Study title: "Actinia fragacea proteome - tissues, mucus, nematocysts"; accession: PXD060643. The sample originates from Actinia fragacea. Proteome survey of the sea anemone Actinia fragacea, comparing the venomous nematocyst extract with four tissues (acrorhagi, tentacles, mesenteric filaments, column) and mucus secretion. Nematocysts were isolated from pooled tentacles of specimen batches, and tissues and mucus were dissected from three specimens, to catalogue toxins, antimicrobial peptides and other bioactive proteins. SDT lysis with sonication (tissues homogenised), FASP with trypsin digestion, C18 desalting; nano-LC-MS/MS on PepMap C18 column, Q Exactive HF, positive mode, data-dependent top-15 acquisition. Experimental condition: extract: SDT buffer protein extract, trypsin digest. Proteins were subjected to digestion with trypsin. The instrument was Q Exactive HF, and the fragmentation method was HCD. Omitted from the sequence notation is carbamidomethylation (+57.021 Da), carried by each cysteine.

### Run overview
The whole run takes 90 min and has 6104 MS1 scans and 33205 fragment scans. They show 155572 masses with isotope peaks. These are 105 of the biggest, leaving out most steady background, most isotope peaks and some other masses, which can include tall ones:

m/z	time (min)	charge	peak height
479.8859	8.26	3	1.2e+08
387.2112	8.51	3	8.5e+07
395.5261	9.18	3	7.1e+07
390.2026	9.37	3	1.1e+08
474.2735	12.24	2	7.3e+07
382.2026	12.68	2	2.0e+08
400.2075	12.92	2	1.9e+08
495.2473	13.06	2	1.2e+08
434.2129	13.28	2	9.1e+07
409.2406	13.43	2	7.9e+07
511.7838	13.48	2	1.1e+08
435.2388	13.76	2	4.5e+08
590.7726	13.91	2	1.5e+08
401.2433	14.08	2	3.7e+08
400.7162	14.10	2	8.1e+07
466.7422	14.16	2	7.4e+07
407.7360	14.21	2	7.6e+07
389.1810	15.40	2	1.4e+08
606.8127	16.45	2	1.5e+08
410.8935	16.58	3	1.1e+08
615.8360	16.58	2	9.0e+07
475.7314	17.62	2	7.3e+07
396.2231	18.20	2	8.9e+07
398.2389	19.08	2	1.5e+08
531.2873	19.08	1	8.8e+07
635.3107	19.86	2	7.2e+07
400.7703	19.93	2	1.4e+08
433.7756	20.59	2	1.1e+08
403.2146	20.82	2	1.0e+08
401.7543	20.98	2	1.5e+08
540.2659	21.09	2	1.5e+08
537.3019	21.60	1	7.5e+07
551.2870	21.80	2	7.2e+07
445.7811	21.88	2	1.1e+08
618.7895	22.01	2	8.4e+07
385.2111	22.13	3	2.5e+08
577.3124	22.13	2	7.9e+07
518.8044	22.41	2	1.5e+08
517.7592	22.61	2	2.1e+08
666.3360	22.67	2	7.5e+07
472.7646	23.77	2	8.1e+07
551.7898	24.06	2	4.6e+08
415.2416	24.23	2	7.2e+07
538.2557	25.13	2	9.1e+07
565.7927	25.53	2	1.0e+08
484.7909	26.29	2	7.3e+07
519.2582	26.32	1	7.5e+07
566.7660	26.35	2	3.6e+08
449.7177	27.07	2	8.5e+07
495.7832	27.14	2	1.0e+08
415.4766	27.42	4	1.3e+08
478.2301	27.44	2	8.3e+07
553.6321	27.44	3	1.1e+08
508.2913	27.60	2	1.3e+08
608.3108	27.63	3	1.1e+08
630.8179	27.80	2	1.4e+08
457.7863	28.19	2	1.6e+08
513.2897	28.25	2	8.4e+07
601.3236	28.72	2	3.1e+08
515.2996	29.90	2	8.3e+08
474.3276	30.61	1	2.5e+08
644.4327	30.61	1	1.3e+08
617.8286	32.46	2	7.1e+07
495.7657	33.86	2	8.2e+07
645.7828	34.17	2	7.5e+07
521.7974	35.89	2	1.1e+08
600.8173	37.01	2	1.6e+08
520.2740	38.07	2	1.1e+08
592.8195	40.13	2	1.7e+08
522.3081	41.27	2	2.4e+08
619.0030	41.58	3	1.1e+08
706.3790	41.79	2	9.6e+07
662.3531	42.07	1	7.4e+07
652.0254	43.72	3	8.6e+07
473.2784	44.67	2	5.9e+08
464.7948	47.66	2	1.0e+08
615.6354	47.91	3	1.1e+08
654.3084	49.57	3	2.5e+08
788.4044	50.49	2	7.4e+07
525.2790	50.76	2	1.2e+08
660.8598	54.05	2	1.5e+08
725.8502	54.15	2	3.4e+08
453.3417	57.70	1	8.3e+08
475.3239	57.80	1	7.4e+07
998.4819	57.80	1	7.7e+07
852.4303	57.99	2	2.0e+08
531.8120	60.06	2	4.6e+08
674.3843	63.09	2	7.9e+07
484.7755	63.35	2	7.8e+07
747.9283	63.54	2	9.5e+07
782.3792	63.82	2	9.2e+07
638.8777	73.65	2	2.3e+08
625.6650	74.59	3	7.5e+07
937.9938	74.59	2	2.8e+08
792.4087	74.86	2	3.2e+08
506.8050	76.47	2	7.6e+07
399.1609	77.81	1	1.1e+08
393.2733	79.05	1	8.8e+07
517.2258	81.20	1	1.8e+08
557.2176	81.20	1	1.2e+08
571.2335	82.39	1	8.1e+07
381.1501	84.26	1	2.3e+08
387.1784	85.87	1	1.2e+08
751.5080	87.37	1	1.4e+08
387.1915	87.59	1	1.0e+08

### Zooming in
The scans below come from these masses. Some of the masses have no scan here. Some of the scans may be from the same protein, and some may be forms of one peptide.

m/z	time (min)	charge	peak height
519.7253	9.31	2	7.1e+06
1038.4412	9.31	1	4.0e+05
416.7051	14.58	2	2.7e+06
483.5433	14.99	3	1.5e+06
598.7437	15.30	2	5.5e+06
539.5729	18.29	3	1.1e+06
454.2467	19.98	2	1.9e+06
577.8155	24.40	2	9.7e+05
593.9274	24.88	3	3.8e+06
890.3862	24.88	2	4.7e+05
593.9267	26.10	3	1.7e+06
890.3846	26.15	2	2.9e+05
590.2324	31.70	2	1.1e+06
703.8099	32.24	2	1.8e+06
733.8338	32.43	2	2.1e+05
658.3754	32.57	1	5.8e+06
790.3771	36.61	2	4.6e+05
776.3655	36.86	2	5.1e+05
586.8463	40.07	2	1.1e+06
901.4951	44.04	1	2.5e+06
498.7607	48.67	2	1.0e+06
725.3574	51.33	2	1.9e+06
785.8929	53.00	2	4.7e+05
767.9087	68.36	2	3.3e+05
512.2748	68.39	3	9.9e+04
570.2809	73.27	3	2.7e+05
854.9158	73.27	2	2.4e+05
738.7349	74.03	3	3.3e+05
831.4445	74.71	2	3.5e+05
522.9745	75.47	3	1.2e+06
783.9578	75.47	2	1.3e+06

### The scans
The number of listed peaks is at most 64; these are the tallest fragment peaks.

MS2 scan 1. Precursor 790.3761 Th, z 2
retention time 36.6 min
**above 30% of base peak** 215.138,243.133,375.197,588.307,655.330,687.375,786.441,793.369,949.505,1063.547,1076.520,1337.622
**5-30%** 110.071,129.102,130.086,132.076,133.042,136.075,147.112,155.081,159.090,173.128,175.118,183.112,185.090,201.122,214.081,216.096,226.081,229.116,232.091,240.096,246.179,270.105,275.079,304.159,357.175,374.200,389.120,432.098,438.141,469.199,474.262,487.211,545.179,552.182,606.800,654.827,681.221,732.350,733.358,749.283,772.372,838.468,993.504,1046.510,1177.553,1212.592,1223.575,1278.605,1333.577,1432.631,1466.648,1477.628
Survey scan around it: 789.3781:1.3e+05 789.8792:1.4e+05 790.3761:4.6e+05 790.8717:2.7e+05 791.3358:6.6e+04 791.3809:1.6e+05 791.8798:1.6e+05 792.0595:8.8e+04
Ion assignments:
| m/z | ion |
|---|---|
| 786.441 | y7 |
| 687.375 | y6 |
| 1063.547 | y9 |
| 949.505 | y8 |
| 588.307 | y5 |
| 243.133 | b2 |
| 1337.622 | y11 |
| 215.138 | a2 |
| 375.197 | y3 |
| 175.118 | y1 |
| 275.079 | internal-NC |
| 1223.575 | y10 |
| 357.175 | b3 |
| 304.159 | y2 |
| 474.262 | y4 |
| 136.075 | Imm-Y |
| 133.042 | Imm-C(cam) |
| 389.120 | internal-NCN |
| 552.182 | internal-NCNY |
| 438.141 | internal-CNY |
Peptide: IENCNYVVNVAER
Confidence: confident, 99%
Source protein: Fimbrin-like (LOC116302936, A0A6P8IPB3, Actinia tenebrosa)

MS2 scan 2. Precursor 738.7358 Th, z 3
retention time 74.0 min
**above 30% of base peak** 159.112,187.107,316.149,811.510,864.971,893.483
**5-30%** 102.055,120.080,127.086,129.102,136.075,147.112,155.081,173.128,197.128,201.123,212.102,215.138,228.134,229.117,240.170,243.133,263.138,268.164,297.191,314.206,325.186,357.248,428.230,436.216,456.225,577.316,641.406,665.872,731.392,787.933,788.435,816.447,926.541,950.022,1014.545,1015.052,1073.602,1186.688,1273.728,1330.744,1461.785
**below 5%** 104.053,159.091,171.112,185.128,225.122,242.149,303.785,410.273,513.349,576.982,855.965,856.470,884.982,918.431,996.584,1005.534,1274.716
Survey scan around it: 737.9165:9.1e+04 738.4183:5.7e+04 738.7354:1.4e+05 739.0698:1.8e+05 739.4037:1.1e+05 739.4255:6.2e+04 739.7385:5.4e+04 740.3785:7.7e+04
Ion assignments:
| m/z | ion |
|---|---|
| 159.112 | a2 |
| 187.107 | b2 |
| 316.149 | b3 |
| 864.971 | y16 2+ |
| 893.483 | y17 2+ |
| 811.510 | y7 |
| 1330.744 | y12 |
| 1461.785 | y13 |
| 1073.602 | y9 |
| 731.392 | y13 2+ |
| 120.080 | Imm-F |
| 215.138 | internal-EL-CO |
| 950.022 | y18 2+ |
| 1015.052 | y19 2+ M+1 |
| 155.081 | internal-GP |
| 665.872 | y12 2+ |
| 268.164 | internal-LGP |
| 926.541 | y8 |
| 816.447 | y15 2+ |
| 212.102 | internal-GPG |
| 325.186 | internal-LGPG |
| 1273.728 | y11 |
| 201.123 | internal-SI |
| 788.435 | y14 2+ M+1 |
| 641.406 | y5 |
| 102.055 | Imm-E |
| 1186.688 | y10 |
| 1014.545 | y19 2+ |
| 173.128 | internal-SI-CO |
| 147.112 | y1 |
| 357.248 | y3 |
| 129.102 | y1-H2O |
| 456.225 | internal-PGIMG |
| 229.117 | internal-VE |
| 243.133 | internal-EL |
| 787.933 | y14 2+ |
| 127.086 | internal-GP-CO |
| 513.349 | y4 |
| 1005.534 | y19-H2O 2+ |
| 225.122 | internal-EL-H2O |
| 856.470 | y16-H2O 2+ M+1 |
| 104.053 | Imm-M |
| 171.112 | internal-LG |
| 242.149 | internal-IQ |
| 855.965 | y16-H2O 2+ |
Peptide: SVELGPGIMGSIFDGIQRPLK
Confidence: confident, 99%
Source protein: H(+)-transporting two-sector ATPase (LOC116298244, A0A6P8IB06, Actinia tenebrosa)

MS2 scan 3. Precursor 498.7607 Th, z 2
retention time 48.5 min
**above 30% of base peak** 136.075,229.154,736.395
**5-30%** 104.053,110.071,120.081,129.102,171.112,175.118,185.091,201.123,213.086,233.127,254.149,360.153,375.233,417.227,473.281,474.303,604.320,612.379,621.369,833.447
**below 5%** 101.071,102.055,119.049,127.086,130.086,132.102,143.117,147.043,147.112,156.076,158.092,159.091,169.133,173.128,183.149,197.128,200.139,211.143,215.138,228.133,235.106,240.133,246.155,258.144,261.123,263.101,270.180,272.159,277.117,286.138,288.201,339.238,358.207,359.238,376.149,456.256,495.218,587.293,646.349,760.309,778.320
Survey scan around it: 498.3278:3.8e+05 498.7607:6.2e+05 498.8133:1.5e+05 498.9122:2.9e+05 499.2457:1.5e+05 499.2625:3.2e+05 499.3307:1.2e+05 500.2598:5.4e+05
Ion assignments:
| m/z | ion |
|---|---|
| 136.075 | Imm-Y |
| 736.395 | y6 |
| 621.369 | y5 |
| 417.227 | y7 2+ |
| 833.447 | y7 |
| 120.081 | Imm-F |
| 213.086 | internal-PD |
| 175.118 | y1 |
| 474.303 | y4 |
| 375.233 | y3 |
| 201.123 | internal-SL |
| 185.091 | internal-PD-CO |
| 360.153 | internal-PDF |
| 233.127 | a2 |
| 235.106 | internal-DF-CO |
| 288.201 | y2 |
| 173.128 | internal-SL-CO |
| 158.092 | y1-NH3 |
| 263.101 | internal-DF |
| 261.123 | b2 |
| 358.207 | y3-NH3 |
| 376.149 | b3 |
Peptide: YPDFVSLR
Confidence: confident, 99%
Source protein: H(+)-transporting two-sector ATPase (LOC116298244, A0A6P8IB06, Actinia tenebrosa)

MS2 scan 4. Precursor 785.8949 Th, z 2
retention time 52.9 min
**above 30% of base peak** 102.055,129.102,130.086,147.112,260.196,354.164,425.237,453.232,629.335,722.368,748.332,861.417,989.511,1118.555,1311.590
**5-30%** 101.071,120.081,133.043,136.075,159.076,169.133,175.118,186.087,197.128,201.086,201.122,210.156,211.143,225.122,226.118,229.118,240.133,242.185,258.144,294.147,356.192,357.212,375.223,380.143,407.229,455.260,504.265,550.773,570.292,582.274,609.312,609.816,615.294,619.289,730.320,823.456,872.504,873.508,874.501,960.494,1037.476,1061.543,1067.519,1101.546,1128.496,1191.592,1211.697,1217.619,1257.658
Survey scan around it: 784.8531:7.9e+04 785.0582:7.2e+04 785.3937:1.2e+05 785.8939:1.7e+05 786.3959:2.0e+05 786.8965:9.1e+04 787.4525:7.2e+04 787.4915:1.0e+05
Ion assignments:
| m/z | ion |
|---|---|
| 147.112 | y1 |
| 260.196 | y2 |
| 129.102 | y1-H2O |
| 354.164 | b3 |
| 861.417 | y7 |
| 989.511 | y8 |
| 130.086 | y1-NH3 |
| 1311.590 | b11 |
| 748.332 | y6 |
| 1118.555 | y9 |
| 425.237 | a4 |
| 453.232 | b4 |
| 102.055 | Imm-E |
| 504.265 | y4 |
| 823.456 | b7 |
| 197.128 | a2 |
| 229.118 | internal-EV |
| 240.133 | internal-EK-H2O |
| 1067.519 | b9 |
| 225.122 | b2 |
| 730.320 | y6-H2O |
| 201.122 | internal-EV-CO |
| 375.223 | y3 |
| 619.289 | y5 |
| 258.144 | internal-EK |
| 609.816 | y10 2+ M+1 |
| 101.071 | Imm-Q |
| 1217.619 | y10 |
| 242.185 | y2-H2O |
| 582.274 | b5 |
| 550.773 | y9-H2O 2+ |
| 357.212 | y3-H2O |
| 609.312 | y10 2+ |
Peptide: [Gln->pyro-Glu]-QLEVEKIEDEDLK
Confidence: confident, 99%
Source protein: a variant or close relative of Uncharacterized protein LOC116303311 (LOC116303311, A0A6P8INS9, Actinia tenebrosa)

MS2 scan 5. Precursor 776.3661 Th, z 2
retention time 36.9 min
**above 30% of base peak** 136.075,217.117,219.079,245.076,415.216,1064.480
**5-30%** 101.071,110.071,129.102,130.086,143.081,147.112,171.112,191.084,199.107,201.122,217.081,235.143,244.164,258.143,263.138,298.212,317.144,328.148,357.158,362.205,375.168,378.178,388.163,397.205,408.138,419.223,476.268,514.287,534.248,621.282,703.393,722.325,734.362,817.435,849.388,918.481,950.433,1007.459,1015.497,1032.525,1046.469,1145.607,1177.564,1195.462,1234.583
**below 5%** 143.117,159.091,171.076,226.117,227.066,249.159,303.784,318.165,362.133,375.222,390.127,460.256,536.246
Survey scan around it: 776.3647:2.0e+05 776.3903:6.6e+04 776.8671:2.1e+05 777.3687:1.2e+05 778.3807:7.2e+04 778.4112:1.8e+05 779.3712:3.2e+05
Ion assignments:
| m/z | ion |
|---|---|
| 1064.480 | y11 |
| 219.079 | b2 |
| 375.168 | b4 |
| 191.084 | a2 |
| 1234.583 | y13 |
| 621.282 | y6 |
| 1007.459 | y10 |
| 419.223 | y4 |
| 129.102 | y1-H2O |
| 362.205 | y3 |
| 734.362 | y7 |
| 147.112 | y1 |
| 849.388 | y8 |
| 1177.564 | y12 |
| 534.248 | y5 |
| 950.433 | y9 |
| 1046.469 | y11-H2O |
| 357.158 | b4-H2O |
| 130.086 | y1-NH3 |
Peptide: SMVGIGGTDISDGNTK
Confidence: confident, 99%
Source protein: Fimbrin-like (LOC116302936, A0A6P8IPB3, Actinia tenebrosa)

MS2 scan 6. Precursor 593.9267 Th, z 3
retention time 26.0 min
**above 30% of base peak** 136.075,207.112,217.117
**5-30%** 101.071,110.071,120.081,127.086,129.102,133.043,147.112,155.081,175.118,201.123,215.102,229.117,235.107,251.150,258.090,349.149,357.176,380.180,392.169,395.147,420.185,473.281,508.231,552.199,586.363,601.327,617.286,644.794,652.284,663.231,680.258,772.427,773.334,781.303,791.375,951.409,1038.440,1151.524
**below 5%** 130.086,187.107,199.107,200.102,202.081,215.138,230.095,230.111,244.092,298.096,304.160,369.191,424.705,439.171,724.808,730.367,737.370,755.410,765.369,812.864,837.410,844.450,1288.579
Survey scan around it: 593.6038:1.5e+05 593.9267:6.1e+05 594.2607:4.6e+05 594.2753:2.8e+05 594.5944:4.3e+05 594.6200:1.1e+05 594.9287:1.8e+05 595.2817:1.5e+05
Ion assignments:
| m/z | ion |
|---|---|
| 136.075 | Imm-Y |
| 207.112 | a2 |
| 552.199 | y4 |
| 1038.440 | y9 |
| 110.071 | Imm-H |
| 235.107 | b2 |
| 781.303 | y6 |
| 680.258 | y5 |
| 773.334 | y13 2+ |
| 201.123 | internal-LS |
| 175.118 | y1 |
| 395.147 | internal-PCH |
| 392.169 | y3 |
| 951.409 | y8 |
| 1151.524 | y10 |
| 101.071 | Imm-Q |
| 644.794 | y11 2+ |
| 133.043 | Imm-C(cam) |
| 652.284 | internal-PCHLSG |
| 663.231 | y5-NH3 |
| 508.231 | internal-PCHL |
| 251.150 | internal-HL |
| 258.090 | internal-PC |
| 230.111 | internal-TQ |
| 724.808 | y12 2+ |
| 304.160 | a3 |
| 215.138 | internal-IT |
| 1288.579 | y11 |
| 230.095 | internal-PC-CO |
| 298.096 | internal-CH |
Peptide: YAPCHLSGITQCGCR
Confidence: confident, 99%
Source protein: Uncharacterized protein LOC116303311 (LOC116303311, A0A6P8INS9, Actinia tenebrosa)

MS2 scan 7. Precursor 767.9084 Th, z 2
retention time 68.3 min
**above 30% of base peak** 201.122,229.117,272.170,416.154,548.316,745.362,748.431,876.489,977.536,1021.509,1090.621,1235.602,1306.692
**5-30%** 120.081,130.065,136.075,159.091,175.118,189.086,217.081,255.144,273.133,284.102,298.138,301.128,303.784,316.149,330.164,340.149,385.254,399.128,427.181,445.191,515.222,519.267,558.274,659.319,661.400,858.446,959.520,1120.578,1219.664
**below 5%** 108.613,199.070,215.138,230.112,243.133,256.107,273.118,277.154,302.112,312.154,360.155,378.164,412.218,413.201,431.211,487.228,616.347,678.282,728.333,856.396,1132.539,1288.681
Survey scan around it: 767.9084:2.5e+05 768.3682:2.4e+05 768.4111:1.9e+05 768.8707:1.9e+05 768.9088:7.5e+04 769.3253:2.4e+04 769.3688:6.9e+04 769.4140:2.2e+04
Ion assignments:
| m/z | ion |
|---|---|
| 977.536 | y8 |
| 272.170 | y2 |
| 201.122 | a2 |
| 748.431 | y6 |
| 876.489 | y7 |
| 548.316 | y4 |
| 229.117 | b2 |
| 1090.621 | y9 |
| 1306.692 | y11 |
| 427.181 | b4-H2O |
| 217.081 | internal-SE |
| 385.254 | y3 |
| 1219.664 | y10 |
| 298.138 | b3-H2O |
| 445.191 | b4 |
| 175.118 | y1 |
| 661.400 | y5 |
| 330.164 | internal-ISE |
| 316.149 | b3 |
| 255.144 | y2-NH3 |
| 136.075 | Imm-Y |
| 558.274 | b5 |
| 189.086 | internal-SE-CO |
| 959.520 | y8-H2O |
| 659.319 | b6 |
| 1288.681 | y11-H2O |
| 312.154 | internal-ISE-H2O |
| 215.138 | internal-LT |
| 230.112 | internal-TQ |
| 277.154 | internal-IY |
| 431.211 | internal-SELT |
| 199.070 | internal-SE-H2O |
| 856.396 | b8-H2O |
| 1132.539 | b10-H2O |
| 243.133 | internal-EL |
Peptide: DISELTQSIYIPR
Confidence: confident, 99%
Source protein: H(+)-transporting two-sector ATPase (LOC116298244, A0A6P8IB06, Actinia tenebrosa)

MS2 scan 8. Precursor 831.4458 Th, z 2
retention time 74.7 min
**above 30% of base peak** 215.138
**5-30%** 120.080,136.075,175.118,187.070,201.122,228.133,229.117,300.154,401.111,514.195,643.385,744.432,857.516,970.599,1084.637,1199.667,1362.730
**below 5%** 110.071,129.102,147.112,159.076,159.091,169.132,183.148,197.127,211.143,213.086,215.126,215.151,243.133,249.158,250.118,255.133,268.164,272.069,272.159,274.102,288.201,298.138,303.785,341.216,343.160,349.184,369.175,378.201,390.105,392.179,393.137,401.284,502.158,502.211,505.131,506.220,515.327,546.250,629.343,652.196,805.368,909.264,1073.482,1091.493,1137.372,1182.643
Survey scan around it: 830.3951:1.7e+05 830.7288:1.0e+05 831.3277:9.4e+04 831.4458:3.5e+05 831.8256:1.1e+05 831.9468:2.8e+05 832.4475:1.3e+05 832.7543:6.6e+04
Ion assignments:
| m/z | ion |
|---|---|
| 215.138 | internal-LT |
| 857.516 | y7 |
| 744.432 | y6 |
| 136.075 | Imm-Y |
| 1199.667 | y10 |
| 300.154 | b3 |
| 1084.637 | y9 |
| 187.070 | b2 |
| 1362.730 | y11 |
| 228.133 | internal-NL |
| 970.599 | y8 |
| 643.385 | y5 |
| 175.118 | y1 |
| 515.327 | y4 |
| 159.076 | a2 |
| 288.201 | y2 |
| 341.216 | internal-NLL |
| 197.127 | internal-LT-H2O |
| 506.220 | internal-LYDN |
| 272.159 | a3 |
| 805.368 | b7 |
| 1182.643 | y10-NH3 |
| 393.137 | internal-YDN |
| 401.284 | y3 |
| 343.160 | internal-DNL |
| 392.179 | internal-LYD |
Peptide: DALYDNLLTQNLLR
Confidence: confident, 99%
Source protein: 26S proteasome non-ATPase regulatory subunit 11A-like (LOC116290977, A0A6P8HG69, Actinia tenebrosa)

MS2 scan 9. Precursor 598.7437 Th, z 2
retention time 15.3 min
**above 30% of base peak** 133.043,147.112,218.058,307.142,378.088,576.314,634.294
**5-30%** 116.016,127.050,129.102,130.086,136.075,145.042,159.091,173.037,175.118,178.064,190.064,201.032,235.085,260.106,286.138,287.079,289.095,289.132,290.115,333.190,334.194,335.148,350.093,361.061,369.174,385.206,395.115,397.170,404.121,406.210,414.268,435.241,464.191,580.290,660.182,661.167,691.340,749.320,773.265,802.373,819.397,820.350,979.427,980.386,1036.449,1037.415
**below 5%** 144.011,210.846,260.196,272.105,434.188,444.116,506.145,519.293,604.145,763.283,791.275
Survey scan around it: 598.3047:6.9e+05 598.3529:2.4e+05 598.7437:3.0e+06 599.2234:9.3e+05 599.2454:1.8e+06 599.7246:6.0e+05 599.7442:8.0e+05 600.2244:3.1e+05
Ion assignments:
| m/z | ion |
|---|---|
| 307.142 | y2 |
| 133.043 | a1 |
| 218.058 | b2 |
| 378.088 | b3 |
| 147.112 | y1 |
| 576.314 | y5 |
| 406.210 | y3 |
| 129.102 | y1-H2O |
| 691.340 | y6 |
| 802.373 | y7-NH3 |
| 190.064 | a2 |
| 130.086 | y1-NH3 |
| 819.397 | y7 |
| 1036.449 | y9 |
| 979.427 | y8 |
| 289.132 | y2-H2O |
| 290.115 | y2-NH3 |
| 286.138 | internal-DGL |
| 289.095 | internal-CQ |
| 350.093 | a3 |
| 260.106 | internal-VC |
| 404.121 | internal-CQD |
| 661.167 | b6-NH3 |
| 385.206 | internal-DGLV |
| 773.265 | b7-H2O |
| 660.182 | b6-H2O |
| 506.145 | b4 |
| 791.275 | b7 |
| 519.293 | y4 |
| 604.145 | b5-NH3 |
| 763.283 | a7 |
Peptide: CGCQDGLVCK
Confidence: confident, 99%
Source protein: Uncharacterized protein LOC116303311 (LOC116303311, A0A6P8INS9, Actinia tenebrosa)

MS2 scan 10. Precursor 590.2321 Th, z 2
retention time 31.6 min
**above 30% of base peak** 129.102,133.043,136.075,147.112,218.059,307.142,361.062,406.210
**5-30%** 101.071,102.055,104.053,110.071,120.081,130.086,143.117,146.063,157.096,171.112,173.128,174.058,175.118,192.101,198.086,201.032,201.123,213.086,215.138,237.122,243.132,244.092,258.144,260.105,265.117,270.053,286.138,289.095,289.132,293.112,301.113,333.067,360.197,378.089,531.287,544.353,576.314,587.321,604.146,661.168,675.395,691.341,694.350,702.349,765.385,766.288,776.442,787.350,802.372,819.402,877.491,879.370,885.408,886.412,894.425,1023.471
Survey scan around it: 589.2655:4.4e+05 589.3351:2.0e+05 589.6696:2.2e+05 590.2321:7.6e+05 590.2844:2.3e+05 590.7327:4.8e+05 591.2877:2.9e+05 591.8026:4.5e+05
Relative to scan 9, the neutral mass is about 17.02 Da lighter. Shared peaks include scan 9's b2, b3, y1, y2, y3, y5 and y6. Shifted by that mass: that scan's y7 to 802.372.
Ion assignments:
| m/z | ion |
|---|---|
| 307.142 | y2 |
| 129.102 | y1-H2O |
| 133.043 | a1 |
| 147.112 | y1 |
| 218.059 | b2 |
| 406.210 | y3 |
| 576.314 | y5 |
| 130.086 | y1-NH3 |
| 691.341 | y6 |
| 661.168 | b6 |
| 802.372 | y7 |
| 289.132 | y2-H2O |
| 286.138 | internal-DGL |
| 604.146 | b5 |
| 378.089 | b3 |
Peptide: CGCQ[Ammonia-loss]DGLVCK
Confidence: leaning, 75%
Source protein: Uncharacterized protein LOC116303311 (LOC116303311, A0A6P8INS9, Actinia tenebrosa), if the peptide is right

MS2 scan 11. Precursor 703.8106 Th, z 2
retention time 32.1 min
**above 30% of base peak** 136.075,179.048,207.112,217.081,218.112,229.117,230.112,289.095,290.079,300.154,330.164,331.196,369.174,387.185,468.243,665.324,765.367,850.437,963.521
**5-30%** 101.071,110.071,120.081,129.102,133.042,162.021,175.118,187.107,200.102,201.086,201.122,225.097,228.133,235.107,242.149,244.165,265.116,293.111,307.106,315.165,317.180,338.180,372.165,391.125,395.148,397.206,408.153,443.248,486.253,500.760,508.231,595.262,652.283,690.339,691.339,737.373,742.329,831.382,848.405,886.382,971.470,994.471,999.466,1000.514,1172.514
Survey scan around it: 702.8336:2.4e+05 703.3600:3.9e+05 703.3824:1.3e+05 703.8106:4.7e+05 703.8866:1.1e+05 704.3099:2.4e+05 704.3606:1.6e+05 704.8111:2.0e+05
Compared with scan 6, this peptide measures about 373.15 Da lighter. The peaks in common include scan 6's b2. Shifted by that mass: scan 6's y4 to 179.048 (y1 here), y5 to 307.106 (y2 here), y6 to 408.153 (y3 here).
Ion assignments:
| m/z | ion |
|---|---|
| 179.048 | y1 |
| 136.075 | Imm-Y |
| 207.112 | a2 |
| 290.079 | y2-NH3 |
| 289.095 | y2-H2O |
| 999.466 | b9 |
| 101.071 | Imm-Q |
| 235.107 | b2 |
| 652.283 | internal-PCHLSG |
| 508.231 | internal-PCHL |
| 307.106 | y2 |
| 1172.514 | y10 |
| 408.153 | y3 |
| 395.148 | internal-PCH |
| 886.382 | b8 |
| 110.071 | Imm-H |
| 133.042 | Imm-C(cam) |
| 742.329 | b6 |
| 971.470 | a9 |
| 391.125 | y3-NH3 |
| 595.262 | internal-PCHLS |
| 338.180 | internal-HLS |
Peptide: YAPCHLSGITQC
Confidence: confident, 99%
Source protein: Uncharacterized protein LOC116303311 (LOC116303311, A0A6P8INS9, Actinia tenebrosa)

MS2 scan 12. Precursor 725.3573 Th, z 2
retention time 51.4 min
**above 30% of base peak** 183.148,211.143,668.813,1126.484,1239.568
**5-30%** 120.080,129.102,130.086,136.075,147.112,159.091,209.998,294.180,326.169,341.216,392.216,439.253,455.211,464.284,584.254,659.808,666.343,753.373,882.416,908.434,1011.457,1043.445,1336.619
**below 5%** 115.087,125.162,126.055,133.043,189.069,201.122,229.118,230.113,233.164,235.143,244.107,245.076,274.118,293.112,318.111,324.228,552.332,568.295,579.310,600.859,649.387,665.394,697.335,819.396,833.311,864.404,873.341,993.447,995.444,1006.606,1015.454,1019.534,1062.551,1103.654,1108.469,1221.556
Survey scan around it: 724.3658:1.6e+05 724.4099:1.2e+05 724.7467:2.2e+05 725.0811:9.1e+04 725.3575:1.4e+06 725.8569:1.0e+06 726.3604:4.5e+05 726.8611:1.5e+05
Ion assignments:
| m/z | ion |
|---|---|
| 1126.484 | y10 |
| 183.148 | a2 |
| 668.813 | y12 2+ |
| 211.143 | b2 |
| 1239.568 | y11 |
| 120.080 | Imm-F |
| 464.284 | y4 |
| 294.180 | y2 |
| 753.373 | y7 |
| 1011.457 | y9 |
| 326.169 | internal-PID |
| 147.112 | y1 |
| 882.416 | y8 |
| 1336.619 | y12 |
| 129.102 | y1-H2O |
| 455.211 | internal-PIDE |
| 439.253 | b4 |
| 666.343 | y6 |
| 130.086 | y1-NH3 |
| 584.254 | internal-PIDEE |
| 1043.445 | b10 |
| 659.808 | y12-H2O 2+ |
| 993.447 | y9-H2O |
| 579.310 | y5 |
| 201.122 | internal-ID-CO |
| 697.335 | b6 |
| 1108.469 | y10-H2O |
| 324.228 | b3 |
| 568.295 | b5 |
| 864.404 | y8-H2O |
| 1221.556 | y11-H2O |
| 229.118 | internal-ID |
| 245.076 | internal-DE |
| 1015.454 | a10 |
Peptide: LPIDEESSDGLFK
Confidence: confident, 99%
Source protein: Fimbrin-like (LOC116302936, A0A6P8IPB3, Actinia tenebrosa)

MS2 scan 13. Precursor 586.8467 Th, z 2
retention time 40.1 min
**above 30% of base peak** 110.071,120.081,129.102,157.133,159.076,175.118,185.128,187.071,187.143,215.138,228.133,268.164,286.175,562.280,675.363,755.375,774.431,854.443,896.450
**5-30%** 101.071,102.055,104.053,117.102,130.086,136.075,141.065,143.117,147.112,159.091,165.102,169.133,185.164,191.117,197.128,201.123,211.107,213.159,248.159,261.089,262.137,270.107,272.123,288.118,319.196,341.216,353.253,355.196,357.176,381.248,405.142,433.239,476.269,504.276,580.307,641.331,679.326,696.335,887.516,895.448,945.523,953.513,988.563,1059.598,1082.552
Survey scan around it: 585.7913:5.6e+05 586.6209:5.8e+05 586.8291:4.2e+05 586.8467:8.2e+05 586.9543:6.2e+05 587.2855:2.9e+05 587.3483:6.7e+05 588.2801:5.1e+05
Ion assignments:
| m/z | ion |
|---|---|
| 774.431 | y7 |
| 675.363 | y6 |
| 185.128 | b2 |
| 157.133 | a2 |
| 268.164 | b3-H2O |
| 286.175 | b3 |
| 129.102 | y1-H2O |
| 562.280 | y5 |
| 988.563 | y9 |
| 147.112 | y1 |
| 433.239 | y4 |
| 887.516 | y8 |
| 248.159 | y2 |
| 130.086 | y1-NH3 |
| 102.055 | Imm-E |
| 381.248 | b4-H2O |
| 1059.598 | y10 |
| 357.176 | internal-LEN |
| 319.196 | y3 |
Peptide: LATLVLENATK
Confidence: confident, 99%
Source protein: Fimbrin-like (LOC116302936, A0A6P8IPB3, Actinia tenebrosa)
Looks chimeric with: GETLGSMEVVNHELSR, 3+, precursor 586.62. Ions: y1 175.118, b2 187.071, b3 288.118, y4 504.276, y5 641.331, y6 755.375, y7 854.443, y8 953.513, y9 1082.552

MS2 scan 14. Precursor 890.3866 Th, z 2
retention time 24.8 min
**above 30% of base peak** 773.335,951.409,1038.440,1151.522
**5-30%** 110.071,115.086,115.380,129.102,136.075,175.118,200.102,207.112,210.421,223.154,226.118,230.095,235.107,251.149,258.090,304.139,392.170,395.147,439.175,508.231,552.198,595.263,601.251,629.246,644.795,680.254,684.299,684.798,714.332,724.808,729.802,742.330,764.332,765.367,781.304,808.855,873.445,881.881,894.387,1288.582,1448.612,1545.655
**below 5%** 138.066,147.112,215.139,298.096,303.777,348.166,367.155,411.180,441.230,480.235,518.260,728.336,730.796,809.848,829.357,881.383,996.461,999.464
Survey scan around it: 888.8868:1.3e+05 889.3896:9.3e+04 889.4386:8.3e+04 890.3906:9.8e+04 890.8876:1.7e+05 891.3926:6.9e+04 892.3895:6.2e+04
Same neutral mass as scan 6, in a different charge state. Recurring here: that scan's y6, y8, y9, y10, y11, y11 2+, y12 2+ and y13 2+.
Ion assignments:
| m/z | ion |
|---|---|
| 773.335 | y13 2+ |
| 1038.440 | y9 |
| 1151.522 | y10 |
| 951.409 | y8 |
| 781.304 | y6 |
| 1288.582 | y11 |
| 110.071 | Imm-H |
| 644.795 | y11 2+ |
| 395.147 | internal-PCH |
| 258.090 | internal-PC |
| 508.231 | internal-PCHL |
| 808.855 | y14 2+ |
| 742.330 | b6 |
| 724.808 | y12 2+ |
| 764.332 | y13-H2O 2+ |
| 207.112 | a2 |
| 230.095 | internal-PC-CO |
| 175.118 | y1 |
| 1545.655 | y13 |
| 136.075 | Imm-Y |
| 251.149 | internal-HL |
| 1448.612 | y12 |
| 235.107 | b2 |
| 894.387 | y7 |
| 629.246 | b5 |
| 392.170 | y3 |
| 552.198 | y4 |
| 881.881 | precursor-H2O 2+ M+1 |
| 223.154 | internal-HL-CO |
| 714.332 | a6 |
| 595.263 | internal-PCHLS |
| 601.251 | a5 |
| 680.254 | y5 |
| 829.357 | b7 |
| 215.139 | internal-IT |
| 881.383 | precursor-H2O 2+ |
| 411.180 | internal-CHL |
| 298.096 | internal-CH |
| 999.464 | b9 |
Peptide: YAPCHLSGITQCGCR
Confidence: confident, 99%
Source protein: Uncharacterized protein LOC116303311 (LOC116303311, A0A6P8INS9, Actinia tenebrosa)

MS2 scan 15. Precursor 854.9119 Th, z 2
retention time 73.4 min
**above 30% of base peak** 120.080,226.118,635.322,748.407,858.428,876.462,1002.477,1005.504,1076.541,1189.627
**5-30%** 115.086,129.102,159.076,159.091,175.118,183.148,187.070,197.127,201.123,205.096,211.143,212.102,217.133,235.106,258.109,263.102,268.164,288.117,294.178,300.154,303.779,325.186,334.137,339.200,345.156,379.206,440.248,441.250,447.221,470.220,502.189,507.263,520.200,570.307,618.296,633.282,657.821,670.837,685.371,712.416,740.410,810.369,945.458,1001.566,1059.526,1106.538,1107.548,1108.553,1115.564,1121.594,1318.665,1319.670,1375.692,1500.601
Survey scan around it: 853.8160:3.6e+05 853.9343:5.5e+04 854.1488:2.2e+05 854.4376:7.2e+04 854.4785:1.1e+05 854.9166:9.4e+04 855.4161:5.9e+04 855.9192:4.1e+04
Ion assignments:
| m/z | ion |
|---|---|
| 1076.541 | y9 |
| 1005.504 | y8 |
| 1189.627 | y10 |
| 120.080 | Imm-F |
| 876.462 | y7 |
| 748.407 | y6 |
| 635.322 | y5 |
| 520.200 | b5 |
| 334.137 | b3 |
| 1375.692 | y12 |
| 379.206 | y3 |
| 175.118 | y1 |
| 507.263 | y4 |
| 187.070 | b2 |
| 205.096 | internal-FG |
| 633.282 | b6 |
| 263.102 | internal-DF |
| 300.154 | internal-GEL |
| 447.221 | internal-FGEL |
| 1319.670 | y11 M+1 |
| 1318.665 | y11 |
| 258.109 | internal-EQ |
| 502.189 | b5-H2O |
| 159.076 | a2 |
| 618.296 | y5-NH3 |
| 235.106 | internal-DF-CO |
Peptide: ADFGELAEQIQQGFR
Confidence: confident, 99%
Source protein: H(+)-transporting two-sector ATPase (LOC116298244, A0A6P8IB06, Actinia tenebrosa)

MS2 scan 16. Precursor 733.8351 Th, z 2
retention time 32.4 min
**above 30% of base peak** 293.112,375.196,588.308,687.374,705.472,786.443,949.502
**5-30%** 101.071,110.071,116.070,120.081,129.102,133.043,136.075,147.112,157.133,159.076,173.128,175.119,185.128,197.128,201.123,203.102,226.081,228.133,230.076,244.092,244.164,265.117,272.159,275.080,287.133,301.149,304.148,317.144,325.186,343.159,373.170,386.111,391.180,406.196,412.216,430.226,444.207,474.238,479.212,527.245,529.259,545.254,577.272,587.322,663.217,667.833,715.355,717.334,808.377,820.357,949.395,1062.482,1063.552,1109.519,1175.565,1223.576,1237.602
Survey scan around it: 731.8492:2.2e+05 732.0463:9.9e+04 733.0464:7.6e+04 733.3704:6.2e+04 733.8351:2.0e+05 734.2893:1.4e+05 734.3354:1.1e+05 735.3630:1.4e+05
Compared with scan 1, the neutral mass is about 113.08 Da lighter. Shared peaks include scan 1's y1, y3, y5, y6, y7, y8, y9 and y10. Moved by the same mass: scan 1's b3 to 244.092 (b2 here).
Ion assignments:
| m/z | ion |
|---|---|
| 687.374 | y6 |
| 786.443 | y7 |
| 588.308 | y5 |
| 949.502 | y8 |
| 375.196 | y3 |
| 175.119 | y1 |
| 136.075 | Imm-Y |
| 663.217 | b5-H2O |
| 1063.552 | y9 |
| 133.043 | Imm-C(cam) |
| 226.081 | b2-H2O |
| 244.092 | b2 |
| 1223.576 | y10 |
| 386.111 | b3-H2O |
| 287.133 | y2-NH3 |
Peptide: ENCNYVVNVAER
Confidence: confident, 99%
Source protein: Fimbrin-like (LOC116302936, A0A6P8IPB3, Actinia tenebrosa)

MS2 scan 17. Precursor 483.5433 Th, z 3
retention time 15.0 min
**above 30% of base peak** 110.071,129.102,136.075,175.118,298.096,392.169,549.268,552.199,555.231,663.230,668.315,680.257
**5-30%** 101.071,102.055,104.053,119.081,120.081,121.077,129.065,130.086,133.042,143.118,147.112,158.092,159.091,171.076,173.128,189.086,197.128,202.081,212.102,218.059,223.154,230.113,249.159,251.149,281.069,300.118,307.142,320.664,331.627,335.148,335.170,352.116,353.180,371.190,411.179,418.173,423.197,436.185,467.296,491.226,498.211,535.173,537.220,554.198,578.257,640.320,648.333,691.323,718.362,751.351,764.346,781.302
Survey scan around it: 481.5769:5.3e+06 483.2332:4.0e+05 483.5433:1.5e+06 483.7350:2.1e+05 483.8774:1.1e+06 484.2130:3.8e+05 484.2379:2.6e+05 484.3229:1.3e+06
Relative to scan 6, this peptide measures about 331.15 Da lighter. The peaks in common include that scan's y1, y3, y4, y5 and y6.
Ion assignments:
| m/z | ion |
|---|---|
| 552.199 | y4 |
| 392.169 | y3 |
| 555.231 | b5 |
| 668.315 | b6 |
| 298.096 | b2 |
| 680.257 | y5 |
| 110.071 | Imm-H |
| 663.230 | y5-NH3 |
| 175.118 | y1 |
| 411.179 | b3 |
| 101.071 | Imm-Q |
| 133.042 | a1 |
| 781.302 | y6 |
| 640.320 | a6 |
| 537.220 | b5-H2O |
| 230.113 | internal-TQ |
| 251.149 | internal-HL |
| 535.173 | y4-NH3 |
| 498.211 | b4 |
| 751.351 | b7-H2O |
| 212.102 | internal-TQ-H2O |
| 223.154 | internal-HL-CO |
| 158.092 | y1-NH3 |
| 335.148 | y2 |
| 218.059 | internal-CG |
Peptide: CHLSGITQCGCR
Confidence: confident, 99%
Source protein: Uncharacterized protein LOC116303311 (LOC116303311, A0A6P8INS9, Actinia tenebrosa)

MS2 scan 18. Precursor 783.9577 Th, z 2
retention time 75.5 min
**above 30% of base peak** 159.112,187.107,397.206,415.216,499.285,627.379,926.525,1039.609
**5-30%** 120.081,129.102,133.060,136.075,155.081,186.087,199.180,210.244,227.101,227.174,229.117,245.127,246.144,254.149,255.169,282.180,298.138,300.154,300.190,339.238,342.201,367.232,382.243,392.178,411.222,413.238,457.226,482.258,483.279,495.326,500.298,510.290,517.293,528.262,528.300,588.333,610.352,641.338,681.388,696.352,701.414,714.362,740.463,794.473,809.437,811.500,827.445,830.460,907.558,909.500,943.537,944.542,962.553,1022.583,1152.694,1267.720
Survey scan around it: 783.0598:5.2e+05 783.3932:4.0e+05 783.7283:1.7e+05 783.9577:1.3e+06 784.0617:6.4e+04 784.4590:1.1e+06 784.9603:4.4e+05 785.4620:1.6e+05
Ion assignments:
| m/z | ion |
|---|---|
| 499.285 | y5 |
| 926.525 | y9 |
| 187.107 | b2 |
| 627.379 | y6 |
| 415.216 | b4 |
| 159.112 | a2 |
| 397.206 | b4-H2O |
| 1039.609 | y10 |
| 229.117 | y2-NH3 |
| 342.201 | internal-IDL |
| 510.290 | b5-H2O |
| 367.232 | internal-PGVI |
| 528.300 | b5 |
| 254.149 | internal-PGV |
| 246.144 | y2 |
| 811.500 | y8 |
| 740.463 | y7 |
| 133.060 | y1 |
| 300.154 | internal-IDA |
| 382.243 | internal-KPGV |
| 794.473 | y8-NH3 |
| 1267.720 | y12 |
| 413.238 | internal-LIDA |
| 339.238 | internal-IKP |
| 300.190 | b3 |
| 482.258 | y5-NH3 |
| 1152.694 | y11 |
| 827.445 | b8 |
| 282.180 | b3-H2O |
| 457.226 | internal-DLID |
| 909.500 | y9-NH3 |
| 610.352 | y6-NH3 |
| 227.174 | internal-LI |
| 809.437 | b8-H2O |
| 1022.583 | y10-NH3 |
| 155.081 | internal-PG |
| 199.180 | internal-LI-CO |
Peptide: SVIDLIDAIKPGVIN
Confidence: confident, 99%
Source protein: Fimbrin-like (LOC116302936, A0A6P8IPB3, Actinia tenebrosa)

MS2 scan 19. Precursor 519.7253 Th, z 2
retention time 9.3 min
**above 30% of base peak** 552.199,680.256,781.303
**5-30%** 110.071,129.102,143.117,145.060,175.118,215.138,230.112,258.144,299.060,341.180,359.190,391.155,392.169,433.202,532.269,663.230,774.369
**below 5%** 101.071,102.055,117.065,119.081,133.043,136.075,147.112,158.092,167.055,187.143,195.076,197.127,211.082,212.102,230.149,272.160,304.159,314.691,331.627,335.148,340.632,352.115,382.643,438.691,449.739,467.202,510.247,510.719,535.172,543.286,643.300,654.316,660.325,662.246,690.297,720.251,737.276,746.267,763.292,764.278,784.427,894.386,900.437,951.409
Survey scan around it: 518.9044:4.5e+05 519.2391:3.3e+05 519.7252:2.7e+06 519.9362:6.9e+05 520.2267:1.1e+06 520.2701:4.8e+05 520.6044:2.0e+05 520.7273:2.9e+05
Against scan 17, this peptide measures about 410.17 Da lighter. The peaks in common include scan 17's y1, y2, y3, y4, y5 and y6. Shifted by that mass: scan 17's b5 to 145.060 (b2 here), b6 to 258.144 (b3 here).
Ion assignments:
| m/z | ion |
|---|---|
| 781.303 | y6 |
| 552.199 | y4 |
| 680.256 | y5 |
| 392.169 | y3 |
| 258.144 | b3 |
| 663.230 | y5-NH3 |
| 175.118 | y1 |
| 230.112 | internal-TQ |
| 359.190 | b4 |
| 391.155 | y6 2+ |
| 145.060 | b2 |
| 215.138 | internal-IT |
| 341.180 | b4-H2O |
| 535.172 | y4-NH3 |
| 230.149 | a3 |
| 894.386 | y7 |
| 764.278 | y6-NH3 |
| 101.071 | Imm-Q |
| 117.065 | a2 |
| 197.127 | internal-IT-H2O |
| 438.691 | y7-H2O 2+ |
| 133.043 | Imm-C(cam) |
| 187.143 | internal-IT-CO |
| 763.292 | y6-H2O |
| 335.148 | y2 |
| 340.632 | y5 2+ |
| 467.202 | y8-H2O 2+ |
| 951.409 | y8 |
| 212.102 | internal-TQ-H2O |
| 382.643 | y6-NH3 2+ |
| 510.719 | precursor-H2O 2+ |
| 272.160 | internal-GIT |
| 158.092 | y1-NH3 |
Peptide: SGITQCGCR
Confidence: confident, 99%
Source protein: Uncharacterized protein LOC116303311 (LOC116303311, A0A6P8INS9, Actinia tenebrosa)

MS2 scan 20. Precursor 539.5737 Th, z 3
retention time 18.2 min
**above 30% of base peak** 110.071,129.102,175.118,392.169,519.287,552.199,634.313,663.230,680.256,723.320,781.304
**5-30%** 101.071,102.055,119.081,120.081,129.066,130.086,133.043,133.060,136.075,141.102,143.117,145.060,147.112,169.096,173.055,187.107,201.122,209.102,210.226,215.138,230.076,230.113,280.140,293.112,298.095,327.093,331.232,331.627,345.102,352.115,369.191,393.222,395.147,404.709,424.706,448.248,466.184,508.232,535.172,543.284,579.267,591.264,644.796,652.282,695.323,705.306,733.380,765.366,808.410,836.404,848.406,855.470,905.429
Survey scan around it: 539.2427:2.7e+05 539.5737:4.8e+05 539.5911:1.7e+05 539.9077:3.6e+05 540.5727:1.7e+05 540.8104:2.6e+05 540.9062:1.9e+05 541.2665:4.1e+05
Compared with scan 6, the neutral mass is about 163.06 Da lighter. Shared peaks include scan 6's y1, y3, y4, y5, y6 and y11 2+.
Ion assignments:
| m/z | ion |
|---|---|
| 552.199 | y4 |
| 781.304 | y6 |
| 680.256 | y5 |
| 392.169 | y3 |
| 723.320 | b7 |
| 175.118 | y1 |
| 663.230 | y5-NH3 |
| 110.071 | Imm-H |
| 133.043 | Imm-C(cam) |
| 101.071 | Imm-Q |
| 836.404 | b8 |
| 230.113 | internal-TQ |
| 644.796 | y11 2+ |
| 579.267 | b5 |
| 145.060 | internal-SG |
| 652.282 | internal-PCHLSG |
| 466.184 | b4 |
| 201.122 | internal-LS |
| 705.306 | b7-H2O |
| 808.410 | a8 |
| 695.323 | a7 |
| 141.102 | a2 |
| 169.096 | b2 |
| 535.172 | y4-NH3 |
| 395.147 | internal-PCH |
| 298.095 | internal-CH |
| 508.232 | internal-PCHL |
| 215.138 | internal-IT |
Peptide: APCHLSGITQCGCR
Confidence: confident, 99%
Source protein: Uncharacterized protein LOC116303311 (LOC116303311, A0A6P8INS9, Actinia tenebrosa)

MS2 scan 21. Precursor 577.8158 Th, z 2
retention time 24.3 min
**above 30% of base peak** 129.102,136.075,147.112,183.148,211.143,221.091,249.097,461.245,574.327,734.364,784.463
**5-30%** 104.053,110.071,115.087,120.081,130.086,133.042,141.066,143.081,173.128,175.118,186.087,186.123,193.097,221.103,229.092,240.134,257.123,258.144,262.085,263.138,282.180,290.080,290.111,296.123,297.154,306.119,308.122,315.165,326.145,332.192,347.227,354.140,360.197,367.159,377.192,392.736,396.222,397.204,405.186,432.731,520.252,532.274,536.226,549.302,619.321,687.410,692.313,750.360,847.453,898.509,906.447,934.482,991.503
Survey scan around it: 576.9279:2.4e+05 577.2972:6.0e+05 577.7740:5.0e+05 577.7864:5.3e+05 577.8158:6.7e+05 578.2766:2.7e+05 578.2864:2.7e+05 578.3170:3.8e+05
Ion assignments:
| m/z | ion |
|---|---|
| 784.463 | y7 |
| 461.245 | y4 |
| 574.327 | y5 |
| 898.509 | y8 |
| 687.410 | y6 |
| 360.197 | y3 |
| 175.118 | y1 |
| 392.736 | y7 2+ |
| 326.145 | internal-NNP |
| 257.123 | b3 |
| 143.081 | b2 |
| 354.140 | b4-NH3 |
| 115.087 | a2 |
Peptide: AANNPLLTGQR
Confidence: confident, 99%
Source protein: H(+)-transporting two-sector ATPase (LOC116298244, A0A6P8IB06, Actinia tenebrosa)

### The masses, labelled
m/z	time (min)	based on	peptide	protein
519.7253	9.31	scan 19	SGITQCGCR	Uncharacterized protein LOC116303311 (A0A6P8INS9)
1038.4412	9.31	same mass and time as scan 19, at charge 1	SGITQCGCR	Uncharacterized protein LOC116303311 (A0A6P8INS9)
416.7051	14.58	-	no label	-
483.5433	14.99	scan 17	CHLSGITQCGCR	Uncharacterized protein LOC116303311 (A0A6P8INS9)
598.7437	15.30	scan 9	CGCQDGLVCK	Uncharacterized protein LOC116303311 (A0A6P8INS9)
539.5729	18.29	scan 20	APCHLSGITQCGCR	Uncharacterized protein LOC116303311 (A0A6P8INS9)
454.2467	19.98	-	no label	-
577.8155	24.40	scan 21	AANNPLLTGQR	H(+)-transporting two-sector ATPase (A0A6P8IB06)
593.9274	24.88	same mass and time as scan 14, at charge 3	YAPCHLSGITQCGCR	Uncharacterized protein LOC116303311 (A0A6P8INS9)
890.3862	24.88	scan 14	YAPCHLSGITQCGCR	Uncharacterized protein LOC116303311 (A0A6P8INS9)
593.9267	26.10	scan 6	YAPCHLSGITQCGCR	Uncharacterized protein LOC116303311 (A0A6P8INS9)
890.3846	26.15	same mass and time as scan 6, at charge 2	YAPCHLSGITQCGCR	Uncharacterized protein LOC116303311 (A0A6P8INS9)
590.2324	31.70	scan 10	CGCQ[Ammonia-loss]DGLVCK (uncertain)	Uncharacterized protein LOC116303311 (A0A6P8INS9), if the peptide is right
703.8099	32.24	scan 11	YAPCHLSGITQC	Uncharacterized protein LOC116303311 (A0A6P8INS9)
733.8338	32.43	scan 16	ENCNYVVNVAER	Fimbrin-like (A0A6P8IPB3)
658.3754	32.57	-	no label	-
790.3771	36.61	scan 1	IENCNYVVNVAER	Fimbrin-like (A0A6P8IPB3)
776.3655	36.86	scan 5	SMVGIGGTDISDGNTK	Fimbrin-like (A0A6P8IPB3)
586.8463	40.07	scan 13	LATLVLENATK	Fimbrin-like (A0A6P8IPB3)
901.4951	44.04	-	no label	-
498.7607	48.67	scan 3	YPDFVSLR	H(+)-transporting two-sector ATPase (A0A6P8IB06)
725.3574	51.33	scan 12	LPIDEESSDGLFK	Fimbrin-like (A0A6P8IPB3)
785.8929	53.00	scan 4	[Gln->pyro-Glu]-QLEVEKIEDEDLK	a variant or close relative of Uncharacterized protein LOC116303311 (A0A6P8INS9)
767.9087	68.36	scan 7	DISELTQSIYIPR	H(+)-transporting two-sector ATPase (A0A6P8IB06)
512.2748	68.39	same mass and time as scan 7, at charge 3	DISELTQSIYIPR	H(+)-transporting two-sector ATPase (A0A6P8IB06)
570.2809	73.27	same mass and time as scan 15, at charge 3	ADFGELAEQIQQGFR	H(+)-transporting two-sector ATPase (A0A6P8IB06)
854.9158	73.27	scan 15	ADFGELAEQIQQGFR	H(+)-transporting two-sector ATPase (A0A6P8IB06)
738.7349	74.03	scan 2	SVELGPGIMGSIFDGIQRPLK	H(+)-transporting two-sector ATPase (A0A6P8IB06)
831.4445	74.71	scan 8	DALYDNLLTQNLLR	26S proteasome non-ATPase regulatory subunit 11A-like (A0A6P8HG69)
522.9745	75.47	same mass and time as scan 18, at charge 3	SVIDLIDAIKPGVIN	Fimbrin-like (A0A6P8IPB3)
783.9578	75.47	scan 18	SVIDLIDAIKPGVIN	Fimbrin-like (A0A6P8IPB3)

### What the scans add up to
- Scans 1, 5, 12, 13, 16 and 18: 6 peptides of Fimbrin-like (LOC116302936, A0A6P8IPB3, Actinia tenebrosa). These scans cover residues 130-142, 314-324, 434-446, 450-465 and 528-542 of its 605 residues.
- Scans 2, 3, 7, 15 and 21: 5 peptides of H(+)-transporting two-sector ATPase (LOC116298244, A0A6P8IB06, Actinia tenebrosa). These scans cover residues 92-125, 226-236, 473-480 and 603-617 of its 621 residues.
- Scans 4, 6, 9, 11, 14, 17, 19 and 20: 7 peptides of Uncharacterized protein LOC116303311 (LOC116303311, A0A6P8INS9, Actinia tenebrosa) or of its close relatives. Scan 10 may belong here too.